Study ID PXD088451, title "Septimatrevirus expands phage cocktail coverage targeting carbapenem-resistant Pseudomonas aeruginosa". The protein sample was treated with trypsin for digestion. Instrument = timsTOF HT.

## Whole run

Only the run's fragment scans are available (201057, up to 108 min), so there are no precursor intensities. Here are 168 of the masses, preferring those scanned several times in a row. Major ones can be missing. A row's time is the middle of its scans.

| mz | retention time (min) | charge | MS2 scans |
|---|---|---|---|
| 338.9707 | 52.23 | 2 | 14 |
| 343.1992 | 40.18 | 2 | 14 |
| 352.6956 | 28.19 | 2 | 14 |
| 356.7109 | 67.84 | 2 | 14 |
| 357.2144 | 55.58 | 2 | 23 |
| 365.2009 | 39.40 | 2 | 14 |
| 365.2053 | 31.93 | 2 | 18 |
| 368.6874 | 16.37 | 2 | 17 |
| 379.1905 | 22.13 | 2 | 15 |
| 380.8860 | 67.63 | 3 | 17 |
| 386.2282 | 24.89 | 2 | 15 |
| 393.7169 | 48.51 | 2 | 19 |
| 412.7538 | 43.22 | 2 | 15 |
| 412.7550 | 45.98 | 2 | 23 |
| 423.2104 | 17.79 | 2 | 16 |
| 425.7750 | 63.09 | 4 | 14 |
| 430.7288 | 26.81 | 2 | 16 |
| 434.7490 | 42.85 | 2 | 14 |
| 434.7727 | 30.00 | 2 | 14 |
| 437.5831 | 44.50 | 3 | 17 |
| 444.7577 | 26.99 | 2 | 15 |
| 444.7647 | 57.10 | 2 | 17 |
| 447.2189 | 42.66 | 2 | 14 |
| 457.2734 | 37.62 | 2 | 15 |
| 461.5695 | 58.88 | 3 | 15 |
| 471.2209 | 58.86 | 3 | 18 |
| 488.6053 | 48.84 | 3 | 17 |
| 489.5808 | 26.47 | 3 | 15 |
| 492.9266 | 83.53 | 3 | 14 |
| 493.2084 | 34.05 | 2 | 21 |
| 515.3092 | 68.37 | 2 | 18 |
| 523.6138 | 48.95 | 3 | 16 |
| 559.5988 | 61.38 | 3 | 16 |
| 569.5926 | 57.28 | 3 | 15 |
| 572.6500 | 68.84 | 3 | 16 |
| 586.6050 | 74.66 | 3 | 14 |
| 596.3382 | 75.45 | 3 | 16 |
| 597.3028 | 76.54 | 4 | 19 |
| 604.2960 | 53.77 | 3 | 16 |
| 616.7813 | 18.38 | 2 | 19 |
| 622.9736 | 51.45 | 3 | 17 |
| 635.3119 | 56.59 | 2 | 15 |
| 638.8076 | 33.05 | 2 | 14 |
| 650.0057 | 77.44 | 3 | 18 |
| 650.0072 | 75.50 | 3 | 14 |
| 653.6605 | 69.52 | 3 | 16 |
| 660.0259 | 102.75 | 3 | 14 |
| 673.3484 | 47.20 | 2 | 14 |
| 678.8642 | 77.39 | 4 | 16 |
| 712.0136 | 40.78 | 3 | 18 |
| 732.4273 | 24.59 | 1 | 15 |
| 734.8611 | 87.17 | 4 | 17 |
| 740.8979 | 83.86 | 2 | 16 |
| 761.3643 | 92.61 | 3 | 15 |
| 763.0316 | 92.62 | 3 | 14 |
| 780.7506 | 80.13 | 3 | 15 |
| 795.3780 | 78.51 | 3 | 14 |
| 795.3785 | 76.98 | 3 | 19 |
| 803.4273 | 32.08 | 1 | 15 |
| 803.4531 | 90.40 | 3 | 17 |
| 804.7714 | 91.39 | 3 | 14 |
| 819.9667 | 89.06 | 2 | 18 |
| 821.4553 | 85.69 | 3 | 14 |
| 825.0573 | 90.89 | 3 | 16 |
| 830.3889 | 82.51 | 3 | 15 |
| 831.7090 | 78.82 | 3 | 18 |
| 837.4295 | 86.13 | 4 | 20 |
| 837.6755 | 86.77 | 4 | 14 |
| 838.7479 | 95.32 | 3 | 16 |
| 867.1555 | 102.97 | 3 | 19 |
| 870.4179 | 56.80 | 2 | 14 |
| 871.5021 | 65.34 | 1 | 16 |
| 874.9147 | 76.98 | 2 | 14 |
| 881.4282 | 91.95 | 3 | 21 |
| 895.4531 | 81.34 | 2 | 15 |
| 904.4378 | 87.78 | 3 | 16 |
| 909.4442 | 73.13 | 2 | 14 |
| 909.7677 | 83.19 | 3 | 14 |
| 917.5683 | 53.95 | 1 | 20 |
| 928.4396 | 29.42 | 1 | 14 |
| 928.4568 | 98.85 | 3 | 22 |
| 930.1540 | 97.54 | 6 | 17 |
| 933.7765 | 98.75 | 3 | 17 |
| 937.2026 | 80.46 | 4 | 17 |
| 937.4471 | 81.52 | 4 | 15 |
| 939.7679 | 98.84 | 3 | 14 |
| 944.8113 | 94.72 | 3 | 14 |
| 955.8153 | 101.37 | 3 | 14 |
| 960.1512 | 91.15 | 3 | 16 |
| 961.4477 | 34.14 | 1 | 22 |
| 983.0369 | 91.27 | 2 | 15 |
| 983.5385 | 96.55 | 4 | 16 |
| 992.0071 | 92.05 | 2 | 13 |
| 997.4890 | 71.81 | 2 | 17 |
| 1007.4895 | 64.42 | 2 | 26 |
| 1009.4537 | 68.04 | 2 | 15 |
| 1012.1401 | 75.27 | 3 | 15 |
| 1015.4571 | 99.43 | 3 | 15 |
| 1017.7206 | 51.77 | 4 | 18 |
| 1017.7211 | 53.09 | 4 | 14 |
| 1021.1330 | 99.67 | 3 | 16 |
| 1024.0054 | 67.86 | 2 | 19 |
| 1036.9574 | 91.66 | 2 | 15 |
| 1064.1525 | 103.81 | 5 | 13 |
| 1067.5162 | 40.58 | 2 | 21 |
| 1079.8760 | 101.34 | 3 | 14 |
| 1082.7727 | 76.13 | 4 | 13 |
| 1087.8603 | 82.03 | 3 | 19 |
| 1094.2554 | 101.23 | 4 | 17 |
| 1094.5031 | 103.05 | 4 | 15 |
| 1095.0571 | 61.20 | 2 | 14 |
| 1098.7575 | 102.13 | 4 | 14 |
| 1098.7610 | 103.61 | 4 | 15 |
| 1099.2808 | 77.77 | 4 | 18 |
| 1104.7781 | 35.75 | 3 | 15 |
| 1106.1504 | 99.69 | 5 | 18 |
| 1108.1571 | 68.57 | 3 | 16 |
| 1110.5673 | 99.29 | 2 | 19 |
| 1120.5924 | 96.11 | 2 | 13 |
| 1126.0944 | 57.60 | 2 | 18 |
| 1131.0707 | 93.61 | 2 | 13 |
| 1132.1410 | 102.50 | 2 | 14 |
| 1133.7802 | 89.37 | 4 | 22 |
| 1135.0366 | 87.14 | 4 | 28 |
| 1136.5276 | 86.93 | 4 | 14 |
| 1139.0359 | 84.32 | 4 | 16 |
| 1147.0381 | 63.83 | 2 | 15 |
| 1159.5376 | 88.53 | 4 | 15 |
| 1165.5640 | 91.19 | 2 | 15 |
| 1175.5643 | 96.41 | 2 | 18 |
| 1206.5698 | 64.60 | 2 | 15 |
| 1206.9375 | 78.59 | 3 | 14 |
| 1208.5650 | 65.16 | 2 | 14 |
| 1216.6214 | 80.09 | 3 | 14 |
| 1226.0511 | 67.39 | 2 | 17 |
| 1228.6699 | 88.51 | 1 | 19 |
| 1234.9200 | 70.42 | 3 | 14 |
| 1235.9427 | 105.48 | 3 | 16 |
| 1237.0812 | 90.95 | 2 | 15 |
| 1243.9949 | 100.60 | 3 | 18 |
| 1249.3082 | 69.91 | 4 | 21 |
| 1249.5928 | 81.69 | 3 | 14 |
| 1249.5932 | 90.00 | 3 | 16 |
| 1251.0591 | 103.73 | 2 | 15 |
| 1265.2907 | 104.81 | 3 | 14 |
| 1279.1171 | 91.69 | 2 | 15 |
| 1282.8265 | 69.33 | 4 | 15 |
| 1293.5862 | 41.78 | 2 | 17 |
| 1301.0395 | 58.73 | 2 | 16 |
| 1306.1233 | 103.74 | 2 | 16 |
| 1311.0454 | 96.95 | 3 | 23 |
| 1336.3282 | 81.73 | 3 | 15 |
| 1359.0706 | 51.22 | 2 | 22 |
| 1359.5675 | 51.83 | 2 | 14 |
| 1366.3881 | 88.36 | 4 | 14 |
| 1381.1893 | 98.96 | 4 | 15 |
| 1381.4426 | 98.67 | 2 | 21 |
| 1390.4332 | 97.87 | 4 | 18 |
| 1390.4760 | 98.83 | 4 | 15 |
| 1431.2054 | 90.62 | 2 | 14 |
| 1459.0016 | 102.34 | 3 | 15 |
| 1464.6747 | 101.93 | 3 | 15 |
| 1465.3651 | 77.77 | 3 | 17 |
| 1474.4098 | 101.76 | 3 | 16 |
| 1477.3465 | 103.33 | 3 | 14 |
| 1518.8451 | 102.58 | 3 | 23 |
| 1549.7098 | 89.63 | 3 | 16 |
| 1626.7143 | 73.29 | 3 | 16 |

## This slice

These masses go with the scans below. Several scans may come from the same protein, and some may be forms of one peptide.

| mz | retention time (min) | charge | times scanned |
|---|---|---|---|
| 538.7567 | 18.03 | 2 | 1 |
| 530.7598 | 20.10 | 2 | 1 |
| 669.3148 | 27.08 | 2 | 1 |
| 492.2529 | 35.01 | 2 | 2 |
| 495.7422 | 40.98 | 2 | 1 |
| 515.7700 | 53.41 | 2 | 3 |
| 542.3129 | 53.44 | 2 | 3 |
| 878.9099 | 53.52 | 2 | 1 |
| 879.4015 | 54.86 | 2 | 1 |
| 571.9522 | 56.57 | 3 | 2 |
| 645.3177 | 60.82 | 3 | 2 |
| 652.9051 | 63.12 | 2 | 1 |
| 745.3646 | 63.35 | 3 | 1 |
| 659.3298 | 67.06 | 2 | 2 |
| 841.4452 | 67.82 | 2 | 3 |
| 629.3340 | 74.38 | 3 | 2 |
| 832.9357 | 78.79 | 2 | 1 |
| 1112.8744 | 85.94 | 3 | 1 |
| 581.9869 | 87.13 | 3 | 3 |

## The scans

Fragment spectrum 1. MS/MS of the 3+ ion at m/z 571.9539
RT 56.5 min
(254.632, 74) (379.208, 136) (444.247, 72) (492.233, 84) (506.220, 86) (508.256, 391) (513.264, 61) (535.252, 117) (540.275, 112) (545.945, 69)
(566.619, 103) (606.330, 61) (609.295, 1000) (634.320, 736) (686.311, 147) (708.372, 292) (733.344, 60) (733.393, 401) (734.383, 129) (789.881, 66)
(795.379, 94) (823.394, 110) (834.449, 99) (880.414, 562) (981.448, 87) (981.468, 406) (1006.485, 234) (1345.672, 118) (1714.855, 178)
Fragment ions: y3 +FGR at 379.21, y4 +E at 508.26, y4++ at 254.63, y5 +T at 609.30, y6 +V at 708.37, y7 +D at 823.39, y8 +G at 880.41, y9 +T at 981.47, b5 at 535.25, b6 +V at 634.32, b7 +V at 733.39, b8 +T at 834.45, b10 +GD at 1006.49, b14-NH3++ at 733.34, a6 at 606.33
Ranked matches:
1. KGADYVVTGDVTEFGR (confidence 99%)

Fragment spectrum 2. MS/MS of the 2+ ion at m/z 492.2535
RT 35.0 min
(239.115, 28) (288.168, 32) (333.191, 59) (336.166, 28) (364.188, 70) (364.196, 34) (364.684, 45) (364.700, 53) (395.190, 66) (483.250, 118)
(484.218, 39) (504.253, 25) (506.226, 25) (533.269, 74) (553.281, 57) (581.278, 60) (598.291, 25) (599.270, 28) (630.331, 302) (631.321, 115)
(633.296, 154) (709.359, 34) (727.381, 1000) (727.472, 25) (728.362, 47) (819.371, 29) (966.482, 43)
Fragment ions: y2 +WK at 333.19, y4 +AE at 533.27, y5 +P at 630.33, y6 +P at 727.38, y6++ at 364.20, y6-H2O at 709.36, b2-H2O at 239.12, b3-H2O at 336.17, b5-H2O at 504.25, b6-H2O at 633.30, b7-H2O at 819.37, precursor-H2O++ at 483.25, internal PAEW at 484.22, internal PPAEW at 581.28
Ranked matches:
1. QQPPAEWK (confidence 85%)
2. another sequence or form (confidence 15%)

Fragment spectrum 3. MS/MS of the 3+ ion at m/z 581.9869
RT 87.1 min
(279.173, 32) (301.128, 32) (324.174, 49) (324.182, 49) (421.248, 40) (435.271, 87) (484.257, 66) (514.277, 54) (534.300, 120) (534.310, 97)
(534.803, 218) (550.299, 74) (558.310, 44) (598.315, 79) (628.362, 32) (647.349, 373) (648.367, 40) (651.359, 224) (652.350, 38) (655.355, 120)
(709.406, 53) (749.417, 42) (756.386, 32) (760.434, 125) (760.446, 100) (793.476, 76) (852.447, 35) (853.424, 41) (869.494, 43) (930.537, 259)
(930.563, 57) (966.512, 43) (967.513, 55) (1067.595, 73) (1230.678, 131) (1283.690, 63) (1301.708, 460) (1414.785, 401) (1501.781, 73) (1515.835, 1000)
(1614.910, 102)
Fragment ions: y3 +LFR at 435.27, y4 +D at 550.30, y5 +P at 647.35, y5++ at 324.18, y6 +L at 760.43, y8 +GI at 930.54, y9 +H at 1067.60, y9++ at 534.30, y10 +Y at 1230.68, y11 +A at 1301.71, y11++ at 651.36, y12 +I at 1414.79, y13 +T at 1515.84, y14 +V at 1614.91, b5 at 514.28, b12++ at 655.36, y11-H2O at 1283.69, y13-H2O++ at 749.42, b8-H2O at 853.42, b9-H2O at 966.51, internal YH at 301.13
Ranked matches:
1. EVTIAYHGILPDLFR (confidence 99%)

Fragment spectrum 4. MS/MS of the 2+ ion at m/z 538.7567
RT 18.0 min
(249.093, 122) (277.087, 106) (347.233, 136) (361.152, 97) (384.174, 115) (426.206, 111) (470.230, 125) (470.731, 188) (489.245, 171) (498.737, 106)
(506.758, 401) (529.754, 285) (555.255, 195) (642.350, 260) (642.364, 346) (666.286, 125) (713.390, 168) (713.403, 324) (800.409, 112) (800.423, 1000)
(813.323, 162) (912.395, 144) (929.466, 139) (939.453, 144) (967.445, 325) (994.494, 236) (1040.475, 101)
Fragment ions: y3 +TVK at 347.23, y6 +SAH at 642.35, y7 +A at 713.39, y8 +S at 800.42, y9 +E at 929.47, b2 +M[Oxidation]E at 277.09, b7-CH4SO at 666.29, b8-H2O at 813.32, b9-H2O at 912.40, a2 at 249.09, precursor-CH4SO++ at 506.76, precursor-H2O++ at 529.75
Ranked matches:
1. M[Oxidation]ESASAHTVK (confidence 99%)

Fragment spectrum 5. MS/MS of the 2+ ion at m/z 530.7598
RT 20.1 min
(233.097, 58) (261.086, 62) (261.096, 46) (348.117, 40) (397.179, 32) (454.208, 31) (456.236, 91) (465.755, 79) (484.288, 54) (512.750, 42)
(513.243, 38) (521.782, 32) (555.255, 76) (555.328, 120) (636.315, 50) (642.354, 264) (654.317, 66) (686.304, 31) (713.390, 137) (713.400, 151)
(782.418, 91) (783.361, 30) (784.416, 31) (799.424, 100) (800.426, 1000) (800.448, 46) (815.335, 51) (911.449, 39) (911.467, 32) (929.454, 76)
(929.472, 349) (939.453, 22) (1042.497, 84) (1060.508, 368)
Compared with scan 4, this peptide measures about 15.99 Da lighter. Recurring here: scan 4's y6, y7, y8 and y9. Moved by the same mass: that scan's b2 to 261.09.
Fragment ions: y4 at 484.29, y5 +A at 555.33, y6 +S at 642.35, y7 +A at 713.39, y8 +S at 800.43, y9 +E at 929.47, b2 +ME at 261.09, b3 +S at 348.12, b8 at 815.34, y8-H2O at 782.42, y9-H2O at 911.47, y9-H2O++ at 456.24, a2 at 233.10, precursor at 1060.51
Ranked matches:
1. MESASAHTVK (confidence 99%)

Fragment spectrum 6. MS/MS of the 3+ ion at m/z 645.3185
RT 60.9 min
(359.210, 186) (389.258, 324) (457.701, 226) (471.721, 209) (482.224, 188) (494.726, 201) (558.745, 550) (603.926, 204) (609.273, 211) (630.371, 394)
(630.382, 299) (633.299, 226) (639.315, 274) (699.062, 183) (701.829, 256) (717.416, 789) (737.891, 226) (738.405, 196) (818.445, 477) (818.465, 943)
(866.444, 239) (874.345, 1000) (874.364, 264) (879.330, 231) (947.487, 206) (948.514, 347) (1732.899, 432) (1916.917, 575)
Fragment ions: y5 at 630.38, y6 +S at 717.42, y6++ at 359.21, y7 +T at 818.47, y8 +E at 947.49, y14++ at 866.44, b7 at 874.35, b9++ +IE at 558.75, b10++ +T at 609.27, precursor-H2O+++ at 639.32
Ranked matches:
1. SDEERQEIETSLEQLK (confidence 90%)

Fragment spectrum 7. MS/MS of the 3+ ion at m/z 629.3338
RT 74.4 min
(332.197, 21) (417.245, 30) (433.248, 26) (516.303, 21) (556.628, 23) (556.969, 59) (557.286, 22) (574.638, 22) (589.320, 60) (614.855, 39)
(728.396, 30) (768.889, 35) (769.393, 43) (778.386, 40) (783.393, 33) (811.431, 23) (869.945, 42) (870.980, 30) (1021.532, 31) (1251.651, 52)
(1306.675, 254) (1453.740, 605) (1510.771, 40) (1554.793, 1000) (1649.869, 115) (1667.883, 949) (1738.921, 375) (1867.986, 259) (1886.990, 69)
Fragment ions: y3 +ELR at 417.25, y9 at 1021.53, y10++ +R at 589.32, y11 +E at 1306.68, y12 +F at 1453.74, y13 +T at 1554.79, y14 +L at 1667.88, y14+++ at 556.63, y15 +A at 1738.92, b3 +FAL at 332.20, b4 +T at 433.25, y13-H2O++ at 768.89, y13-NH3++ at 769.39, y14-H2O at 1649.87
Ranked matches:
1. FALTFERPGTYSVELR (confidence 99%)

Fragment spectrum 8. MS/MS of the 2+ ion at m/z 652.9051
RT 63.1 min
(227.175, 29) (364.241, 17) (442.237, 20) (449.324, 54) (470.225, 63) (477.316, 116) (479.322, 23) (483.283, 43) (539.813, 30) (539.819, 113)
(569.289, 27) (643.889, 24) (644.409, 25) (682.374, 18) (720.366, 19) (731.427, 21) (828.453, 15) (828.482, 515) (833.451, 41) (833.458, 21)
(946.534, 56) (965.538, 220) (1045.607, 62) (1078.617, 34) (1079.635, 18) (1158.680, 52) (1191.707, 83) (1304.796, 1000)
Fragment ions: y7 at 731.43, y8 +P at 828.48, y9 +H at 965.54, y10 +L at 1078.62, y10++ at 539.82, y11 +L at 1191.71, b2 +IL at 227.18, b4 +LH at 477.32, b8 at 833.45, b9 +L at 946.53, b10 +V at 1045.61, b11 +L at 1158.68, a4 at 449.32, precursor-H2O++ at 643.89, precursor at 1304.80, internal PDSGL at 470.23, internal PDSGLV at 569.29
Ranked matches:
1. ILLHPDSGLVLK (confidence 99%)

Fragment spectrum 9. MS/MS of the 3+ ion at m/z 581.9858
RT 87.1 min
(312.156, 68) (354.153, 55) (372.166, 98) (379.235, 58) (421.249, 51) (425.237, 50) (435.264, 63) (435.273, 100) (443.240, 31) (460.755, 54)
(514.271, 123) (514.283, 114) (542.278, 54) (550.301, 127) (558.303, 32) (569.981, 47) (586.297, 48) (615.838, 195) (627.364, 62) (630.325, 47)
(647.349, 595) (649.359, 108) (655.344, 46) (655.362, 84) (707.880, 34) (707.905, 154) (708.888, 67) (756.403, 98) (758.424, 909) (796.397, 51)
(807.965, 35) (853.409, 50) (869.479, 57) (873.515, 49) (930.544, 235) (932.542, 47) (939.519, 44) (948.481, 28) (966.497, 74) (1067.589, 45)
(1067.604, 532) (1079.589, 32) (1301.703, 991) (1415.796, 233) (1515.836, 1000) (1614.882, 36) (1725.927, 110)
Same precursor as scan 3 and at about the same time. Shared peaks include scan 3's b12++, y3, y4, y5, y8, y9, y11 and y13.
Fragment ions: y3 +LFR at 435.27, y4 +D at 550.30, y5 +P at 647.35, y7 +IL at 873.52, y8 +G at 930.54, y9 +H at 1067.60, y10++ +Y at 615.84, y11 +A at 1301.70, y12++ +I at 707.91, y13 +T at 1515.84, y13++ at 758.42, y14++ +V at 807.97, b5 at 514.28, b12++ at 655.34, y5-NH3 at 630.33, b3-H2O at 312.16, b4-H2O at 425.24, b7-H2O at 796.40, b9-H2O at 966.50, b10-H2O at 1079.59, internal AYH at 372.17
Ranked matches:
1. EVTIAYHGILPDLFR (confidence 99%)

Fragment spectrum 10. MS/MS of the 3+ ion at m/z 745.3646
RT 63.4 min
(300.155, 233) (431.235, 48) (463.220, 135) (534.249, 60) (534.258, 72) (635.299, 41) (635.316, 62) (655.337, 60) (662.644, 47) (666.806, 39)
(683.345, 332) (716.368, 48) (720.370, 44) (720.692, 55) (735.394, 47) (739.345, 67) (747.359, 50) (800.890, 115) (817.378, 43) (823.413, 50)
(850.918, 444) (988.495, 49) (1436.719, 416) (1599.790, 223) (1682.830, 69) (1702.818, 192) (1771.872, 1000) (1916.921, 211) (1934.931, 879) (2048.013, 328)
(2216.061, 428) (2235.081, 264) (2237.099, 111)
Fragment ions: y13++ at 683.35, y14 +A at 1436.72, y15 +Y at 1599.79, y16++ +T at 850.92, y17 +A at 1771.87, y18 +Y at 1934.93, y19 +L at 2048.01, b3 +GEL at 300.16, b4 +Y at 463.22, b5 +A at 534.26, b6 +T at 635.30, y16-H2O at 1682.83, y18-H2O at 1916.92
Ranked matches:
1. GELYATYAGETAK[Carbamidomethyl]SADFIGGR (confidence 35%)
2. another sequence or form (confidence 65%)

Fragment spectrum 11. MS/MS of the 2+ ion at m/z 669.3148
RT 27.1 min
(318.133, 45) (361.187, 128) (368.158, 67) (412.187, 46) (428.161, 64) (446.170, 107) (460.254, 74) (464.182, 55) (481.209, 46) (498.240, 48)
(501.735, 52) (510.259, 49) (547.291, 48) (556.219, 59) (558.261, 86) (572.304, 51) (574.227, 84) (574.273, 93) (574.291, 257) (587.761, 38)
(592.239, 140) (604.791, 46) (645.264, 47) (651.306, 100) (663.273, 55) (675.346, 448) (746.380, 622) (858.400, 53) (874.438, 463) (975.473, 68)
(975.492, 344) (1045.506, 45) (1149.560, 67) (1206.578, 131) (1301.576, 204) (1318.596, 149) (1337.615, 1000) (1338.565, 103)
Fragment ions: y3 +DAR at 361.19, y4 +V at 460.25, y5 +N at 574.29, y6 +T at 675.35, y7 +A at 746.38, y8 +Q at 874.44, y9 +T at 975.49, y11 +SS at 1149.56, y12 +G at 1206.58, b5 at 464.18, b6 +Q at 592.24, b7 +A at 663.27, y10-NH3 at 1045.51, b5-H2O at 446.17, b6-H2O at 574.23, b7-H2O at 645.26, precursor at 1337.62
Ranked matches:
1. MGSSTQATNVDAR (confidence 99%)

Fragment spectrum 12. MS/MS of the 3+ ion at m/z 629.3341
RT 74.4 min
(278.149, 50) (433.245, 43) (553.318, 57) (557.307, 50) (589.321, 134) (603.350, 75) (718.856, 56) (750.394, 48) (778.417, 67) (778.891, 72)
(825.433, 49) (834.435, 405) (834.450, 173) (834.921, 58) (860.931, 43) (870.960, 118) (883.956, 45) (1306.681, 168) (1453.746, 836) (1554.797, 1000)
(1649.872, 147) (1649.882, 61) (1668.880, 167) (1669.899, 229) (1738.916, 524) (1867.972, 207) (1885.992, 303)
Same precursor as scan 7 and at about the same time. Shared peaks include scan 7's b4, y10++, y11, y12, y13 and y15.
Fragment ions: y5 at 603.35, y10++ at 589.32, y11 +E at 1306.68, y12 +F at 1453.75, y13 +T at 1554.80, y14++ +L at 834.44, y15 +A at 1738.92, b4 at 433.25, y12-NH3++ at 718.86, y14-H2O at 1649.87, y14-H2O++ at 825.43, precursor at 1885.99
Ranked matches:
1. FALTFERPGTYSVELR (confidence 90%)

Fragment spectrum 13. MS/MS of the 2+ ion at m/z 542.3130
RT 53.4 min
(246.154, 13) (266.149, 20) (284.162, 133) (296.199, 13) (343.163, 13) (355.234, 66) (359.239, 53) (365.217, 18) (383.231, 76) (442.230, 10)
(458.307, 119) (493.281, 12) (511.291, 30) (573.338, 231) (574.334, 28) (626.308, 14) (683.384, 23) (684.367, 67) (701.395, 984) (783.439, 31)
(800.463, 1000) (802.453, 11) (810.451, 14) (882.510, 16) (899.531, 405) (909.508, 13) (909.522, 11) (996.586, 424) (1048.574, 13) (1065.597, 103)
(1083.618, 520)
Fragment ions: y2 +AR at 246.15, y3 +L at 359.24, y4 +V at 458.31, y5 +D at 573.34, y6 +Q at 701.40, y7 +V at 800.46, y8 +V at 899.53, y9 +P at 996.59, b3 +SPV at 284.16, b4 +V at 383.23, b5 +Q at 511.29, b6 +D at 626.31, b9 +VLA at 909.51, y6-H2O at 683.38, y6-NH3 at 684.37, y7-NH3 at 783.44, y8-NH3 at 882.51, b3-H2O at 266.15, b4-H2O at 365.22, b5-H2O at 493.28, a4 at 355.23, precursor at 1083.62, internal PVV at 296.20, internal VQD at 343.16, internal VVQD at 442.23
Ranked matches:
1. SPVVQDVLAR (confidence 99%)

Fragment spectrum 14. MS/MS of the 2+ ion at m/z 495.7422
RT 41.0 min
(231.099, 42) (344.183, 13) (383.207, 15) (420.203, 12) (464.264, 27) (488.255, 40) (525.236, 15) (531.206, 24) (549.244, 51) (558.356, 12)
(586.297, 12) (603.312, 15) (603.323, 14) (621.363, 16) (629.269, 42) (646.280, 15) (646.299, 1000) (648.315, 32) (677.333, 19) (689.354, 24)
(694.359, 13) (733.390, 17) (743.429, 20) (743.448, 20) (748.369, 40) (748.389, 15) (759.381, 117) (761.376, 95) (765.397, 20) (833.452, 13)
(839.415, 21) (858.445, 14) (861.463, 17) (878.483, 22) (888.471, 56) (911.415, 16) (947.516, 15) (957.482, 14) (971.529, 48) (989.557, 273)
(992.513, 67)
Fragment ions: y3 +MNR at 420.20, y4 +E at 549.24, y5 +P at 646.30, y6 +I at 759.38, b2 +TE at 231.10, b3 +I at 344.18, y5-NH3 at 629.27
Ranked matches:
1. TEIPEMNR isolated at M+1 (confidence 95%)

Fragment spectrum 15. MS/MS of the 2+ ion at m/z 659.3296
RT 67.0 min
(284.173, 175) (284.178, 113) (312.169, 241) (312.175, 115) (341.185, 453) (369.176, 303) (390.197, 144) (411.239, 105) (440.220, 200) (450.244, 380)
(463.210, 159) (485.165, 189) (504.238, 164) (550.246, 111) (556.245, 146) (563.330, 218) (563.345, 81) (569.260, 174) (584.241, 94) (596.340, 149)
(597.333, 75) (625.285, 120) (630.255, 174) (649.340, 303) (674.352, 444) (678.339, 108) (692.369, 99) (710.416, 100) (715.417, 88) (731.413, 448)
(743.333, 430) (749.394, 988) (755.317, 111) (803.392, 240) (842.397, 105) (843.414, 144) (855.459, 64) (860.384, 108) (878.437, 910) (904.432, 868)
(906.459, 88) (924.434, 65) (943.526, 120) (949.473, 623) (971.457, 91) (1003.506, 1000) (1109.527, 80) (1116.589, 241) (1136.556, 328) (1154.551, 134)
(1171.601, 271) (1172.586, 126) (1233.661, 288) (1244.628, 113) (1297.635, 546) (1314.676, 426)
Fragment ions: y3 +FQR at 450.24, y4 +I at 563.33, y5 +E at 692.37, y6 +G at 749.39, y7 +E at 878.44, y8 +A at 949.47, b4 at 369.18, b5 +A at 440.22, b6 +E at 569.26, b8 +GE at 755.32, y5-H2O at 674.35
Ranked matches:
1. [Gln->pyro-Glu]-QSGLAEGEIFQR (confidence 99%)

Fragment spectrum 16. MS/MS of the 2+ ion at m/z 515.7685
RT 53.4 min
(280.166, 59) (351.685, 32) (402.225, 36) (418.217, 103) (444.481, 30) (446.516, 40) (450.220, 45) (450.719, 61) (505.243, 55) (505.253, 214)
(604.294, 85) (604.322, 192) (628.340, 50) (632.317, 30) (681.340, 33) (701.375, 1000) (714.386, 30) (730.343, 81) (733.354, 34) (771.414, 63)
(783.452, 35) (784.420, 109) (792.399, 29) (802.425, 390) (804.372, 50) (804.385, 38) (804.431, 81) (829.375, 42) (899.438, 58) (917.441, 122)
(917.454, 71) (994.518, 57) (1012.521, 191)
Fragment ions: y3 +GWR at 418.22, y4 +S at 505.25, y5 +V at 604.32, y6 +P at 701.38, y7 +T at 802.43, y8 +D at 917.44, y7-H2O at 784.42, y8-H2O at 899.44, y8-H2O++ at 450.22, y8-NH3++ at 450.72
Ranked matches:
1. LDTPVSGWR (confidence 99%)

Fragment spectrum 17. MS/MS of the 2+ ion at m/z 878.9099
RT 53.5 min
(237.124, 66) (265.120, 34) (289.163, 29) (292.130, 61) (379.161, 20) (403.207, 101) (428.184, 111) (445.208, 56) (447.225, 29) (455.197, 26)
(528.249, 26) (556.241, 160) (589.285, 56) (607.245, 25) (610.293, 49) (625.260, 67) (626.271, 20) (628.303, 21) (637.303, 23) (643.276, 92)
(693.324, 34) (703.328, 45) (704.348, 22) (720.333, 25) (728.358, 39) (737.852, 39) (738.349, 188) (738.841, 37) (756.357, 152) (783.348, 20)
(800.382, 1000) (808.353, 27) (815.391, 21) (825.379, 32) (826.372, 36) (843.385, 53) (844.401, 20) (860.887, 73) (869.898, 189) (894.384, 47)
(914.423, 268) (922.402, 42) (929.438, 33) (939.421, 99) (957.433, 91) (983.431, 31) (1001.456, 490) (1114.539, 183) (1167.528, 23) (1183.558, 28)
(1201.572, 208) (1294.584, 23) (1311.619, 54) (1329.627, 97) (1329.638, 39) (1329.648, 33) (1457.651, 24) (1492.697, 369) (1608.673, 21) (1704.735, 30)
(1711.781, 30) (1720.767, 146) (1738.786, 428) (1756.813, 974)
Fragment ions: y2 +NR at 289.16, y3 +N at 403.21, y4 +W at 589.29, y5 +N at 703.33, y6 +P at 800.38, y7 +N at 914.42, y8 +S at 1001.46, y9 +L at 1114.54, y10 +S at 1201.57, y11 +Q at 1329.63, y12 +Y at 1492.70, b2 +TY at 265.12, b3 +Y at 428.18, b4 +Q at 556.24, b5 +S at 643.28, b6 +L at 756.36, b7 +S at 843.39, b8 +N at 957.43, y6-NH3 at 783.35, y10-H2O at 1183.56, y11-H2O at 1311.62, y12-H2O++ at 737.85, b5-H2O at 625.26, b6-H2O at 738.35, b7-H2O at 825.38, b7-NH3 at 826.37, b8-H2O at 939.42, a2 at 237.12, a4 at 528.25, a6 at 728.36, a7 at 815.39, a8 at 929.44, precursor-H2O++ at 869.90, precursor at 1756.81, internal YQ at 292.13, internal YQS at 379.16, internal YYQ at 455.20, internal PNWNN at 626.27
Ranked matches:
1. TYYQSLSNPNWNNR (confidence 99%)

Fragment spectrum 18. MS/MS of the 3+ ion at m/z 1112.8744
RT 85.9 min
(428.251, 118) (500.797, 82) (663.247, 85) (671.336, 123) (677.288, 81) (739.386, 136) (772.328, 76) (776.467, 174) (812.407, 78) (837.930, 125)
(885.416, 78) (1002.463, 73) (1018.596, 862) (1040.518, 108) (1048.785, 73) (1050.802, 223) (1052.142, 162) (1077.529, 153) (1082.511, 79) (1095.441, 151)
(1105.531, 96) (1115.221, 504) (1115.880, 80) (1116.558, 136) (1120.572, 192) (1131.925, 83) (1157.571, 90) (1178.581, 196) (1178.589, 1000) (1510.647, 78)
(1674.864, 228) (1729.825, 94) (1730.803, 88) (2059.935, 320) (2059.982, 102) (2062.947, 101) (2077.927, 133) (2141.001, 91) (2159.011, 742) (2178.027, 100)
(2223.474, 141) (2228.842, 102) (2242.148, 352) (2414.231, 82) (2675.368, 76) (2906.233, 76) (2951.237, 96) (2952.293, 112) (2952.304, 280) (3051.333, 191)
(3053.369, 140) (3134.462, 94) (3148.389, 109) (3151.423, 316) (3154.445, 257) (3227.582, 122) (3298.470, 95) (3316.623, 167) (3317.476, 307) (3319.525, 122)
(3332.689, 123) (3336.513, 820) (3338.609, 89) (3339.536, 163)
Fragment ions: y6 at 772.33, y7 +I at 885.42, y10 +PPV at 1178.58, y15 at 1674.86, y15++ at 837.93, y21 at 2242.15, y23 +AT at 2414.23, b6 at 663.25, b10 at 1095.44, b20 at 2059.94, b21 +V at 2159.01, b21-H2O at 2141.00
Ranked matches:
1. MNDTSNPYATPASALQPTQAVPPVIGDYDFR (confidence 90%)

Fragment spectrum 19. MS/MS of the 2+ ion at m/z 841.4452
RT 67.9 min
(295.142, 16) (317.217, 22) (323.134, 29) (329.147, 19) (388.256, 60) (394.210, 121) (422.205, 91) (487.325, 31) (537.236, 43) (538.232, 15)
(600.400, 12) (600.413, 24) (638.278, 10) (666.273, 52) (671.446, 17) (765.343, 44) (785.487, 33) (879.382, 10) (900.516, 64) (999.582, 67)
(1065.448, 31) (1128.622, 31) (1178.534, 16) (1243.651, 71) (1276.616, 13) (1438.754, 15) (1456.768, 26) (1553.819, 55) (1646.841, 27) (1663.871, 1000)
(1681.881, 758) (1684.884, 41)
Fragment ions: y3 +GIK at 317.22, y4 +A at 388.26, y5 +V at 487.33, y6 +L at 600.41, y7 +A at 671.45, y8 +N at 785.49, y9 +D at 900.52, y10 +V at 999.58, y11 +E at 1128.62, y12 +D at 1243.65, y15 +GGV at 1456.77, y16 +P at 1553.82, y15-H2O at 1438.75, b4-NH3 at 323.13, b5-NH3 at 422.21, b6-NH3 at 537.24, b7-NH3 at 666.27, b8-NH3 at 765.34, b9-H2O at 879.38, b11-NH3 at 1065.45, b12-NH3 at 1178.53, b13-H2O at 1276.62, precursor at 1681.88, internal VDN at 329.15
Ranked matches:
1. QPGGVDEVDNALVAGIK (confidence 99%)

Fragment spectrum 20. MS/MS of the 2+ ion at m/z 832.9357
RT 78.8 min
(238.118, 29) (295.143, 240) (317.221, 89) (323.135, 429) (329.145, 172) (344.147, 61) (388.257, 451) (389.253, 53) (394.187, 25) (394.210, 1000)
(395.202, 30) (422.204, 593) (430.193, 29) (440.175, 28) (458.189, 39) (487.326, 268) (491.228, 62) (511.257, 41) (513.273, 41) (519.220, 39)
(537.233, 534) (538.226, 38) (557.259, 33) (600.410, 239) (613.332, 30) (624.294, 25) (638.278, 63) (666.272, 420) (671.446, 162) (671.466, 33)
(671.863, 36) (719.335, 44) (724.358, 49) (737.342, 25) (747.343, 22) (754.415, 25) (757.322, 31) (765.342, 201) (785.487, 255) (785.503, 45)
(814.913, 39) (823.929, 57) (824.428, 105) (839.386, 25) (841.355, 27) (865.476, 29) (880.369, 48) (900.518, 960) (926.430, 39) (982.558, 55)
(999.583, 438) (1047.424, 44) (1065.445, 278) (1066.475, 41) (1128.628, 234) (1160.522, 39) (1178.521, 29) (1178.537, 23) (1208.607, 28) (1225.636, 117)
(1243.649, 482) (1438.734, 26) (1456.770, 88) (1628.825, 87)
Compared with scan 19, this peptide measures about 17.02 Da lighter. Shared peaks include scan 19's y6, y7, y8, y9, y10, y11, y12 and y15.
Fragment ions: y3 +GIK at 317.22, y4 +A at 388.26, y5 +V at 487.33, y6 +L at 600.41, y7 +A at 671.45, y8 +N at 785.49, y9 +D at 900.52, y10 +V at 999.58, y11 +E at 1128.63, y12 +D at 1243.65, y13++ +V at 671.86, y15 +GG at 1456.77, b4 at 323.14, b5 +V at 422.20, b6 +D at 537.23, b7 +E at 666.27, b8 +V at 765.34, b9 +D at 880.37, b11 +NA at 1065.45, b12 +L at 1178.54, y10-NH3 at 982.56, y12-H2O at 1225.64, y12-H2O++ at 613.33, b6-H2O at 519.22, b8-H2O at 747.34, b11-H2O at 1047.42, b12-H2O at 1160.52, a3 at 238.12, a4 at 295.14, a5 at 394.21, a7 at 638.28, a8 at 737.34, precursor-H2O++ at 823.93, precursor-NH3++ at 824.43, internal VDN at 329.15, internal VDE at 344.15, internal EVDN at 458.19
Ranked matches:
1. [Gln->pyro-Glu]-QPGGVDEVDNALVAGIK (confidence 99%)

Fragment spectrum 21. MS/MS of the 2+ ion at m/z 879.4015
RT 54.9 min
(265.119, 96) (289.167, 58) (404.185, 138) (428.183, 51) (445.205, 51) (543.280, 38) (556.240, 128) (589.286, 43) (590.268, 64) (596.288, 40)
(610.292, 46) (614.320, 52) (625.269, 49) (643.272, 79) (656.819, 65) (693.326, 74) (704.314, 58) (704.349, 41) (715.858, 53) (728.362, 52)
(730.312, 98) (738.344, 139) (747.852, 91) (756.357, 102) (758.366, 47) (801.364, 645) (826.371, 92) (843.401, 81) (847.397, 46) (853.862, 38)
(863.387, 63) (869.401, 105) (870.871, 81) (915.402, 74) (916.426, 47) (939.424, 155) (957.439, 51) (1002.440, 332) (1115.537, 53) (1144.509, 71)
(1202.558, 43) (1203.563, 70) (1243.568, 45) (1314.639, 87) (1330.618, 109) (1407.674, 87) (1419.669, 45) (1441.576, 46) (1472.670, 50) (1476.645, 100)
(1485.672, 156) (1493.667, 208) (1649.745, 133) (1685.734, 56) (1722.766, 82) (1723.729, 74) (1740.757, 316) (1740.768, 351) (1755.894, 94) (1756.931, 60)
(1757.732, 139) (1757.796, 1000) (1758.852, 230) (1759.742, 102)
Compared with scan 17, the neutral mass is about 0.98 Da heavier. Recurring here: that scan's b2, b3, b4, b5, b6, b7, b8 and y2. Shifted by that mass: that scan's y3 to 404.19, y4 to 590.27, y5 to 704.31, y6 to 801.36, y7 to 915.40.
Fragment ions: y2 +NR at 289.17, y3 +N[Deamidated] at 404.19, y4 +W at 590.27, y5 +N at 704.31, y6 +P at 801.36, y7 +N at 915.40, y8 +S at 1002.44, y9 +L at 1115.54, y10 +S at 1202.56, y11 +Q at 1330.62, y12 +Y at 1493.67, b2 +TY at 265.12, b3 +Y at 428.18, b4 +Q at 556.24, b5 +S at 643.27, b6 +L at 756.36, b7 +S at 843.40, b8 +N at 957.44, y12-NH3 at 1476.65, b5-H2O at 625.27, b6-H2O at 738.34, b7-NH3 at 826.37, b8-H2O at 939.42, a6 at 728.36, precursor at 1757.80
Ranked matches:
1. TYYQSLSNPNWN[Deamidated]NR (confidence 60%)
2. TYYQSLSNPNWNN[Deamidated]R (confidence 30%)
3. TYYQSLSNPN[Deamidated]WNNR (confidence 5%)

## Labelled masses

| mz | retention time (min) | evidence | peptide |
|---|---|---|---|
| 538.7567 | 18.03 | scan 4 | M[Oxidation]ESASAHTVK |
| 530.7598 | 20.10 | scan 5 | MESASAHTVK |
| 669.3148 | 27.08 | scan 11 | MGSSTQATNVDAR |
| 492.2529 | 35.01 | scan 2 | QQPPAEWK |
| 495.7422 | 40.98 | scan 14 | TEIPEMNR isolated at M+1 |
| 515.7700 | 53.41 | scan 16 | LDTPVSGWR |
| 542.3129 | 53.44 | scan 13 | SPVVQDVLAR |
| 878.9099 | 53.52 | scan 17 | TYYQSLSNPNWNNR |
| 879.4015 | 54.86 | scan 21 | TYYQSLSNPNWN[Deamidated]NR (site uncertain) |
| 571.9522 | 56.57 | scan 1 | KGADYVVTGDVTEFGR |
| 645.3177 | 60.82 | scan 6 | SDEERQEIETSLEQLK |
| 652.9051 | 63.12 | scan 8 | ILLHPDSGLVLK |
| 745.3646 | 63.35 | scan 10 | GELYATYAGETAK[Carbamidomethyl]SADFIGGR (only a guess) |
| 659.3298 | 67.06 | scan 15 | [Gln->pyro-Glu]-QSGLAEGEIFQR |
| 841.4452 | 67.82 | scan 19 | QPGGVDEVDNALVAGIK |
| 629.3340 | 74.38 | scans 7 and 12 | FALTFERPGTYSVELR |
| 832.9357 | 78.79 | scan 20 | [Gln->pyro-Glu]-QPGGVDEVDNALVAGIK |
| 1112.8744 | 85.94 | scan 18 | MNDTSNPYATPASALQPTQAVPPVIGDYDFR |
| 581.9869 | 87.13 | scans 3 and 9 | EVTIAYHGILPDLFR |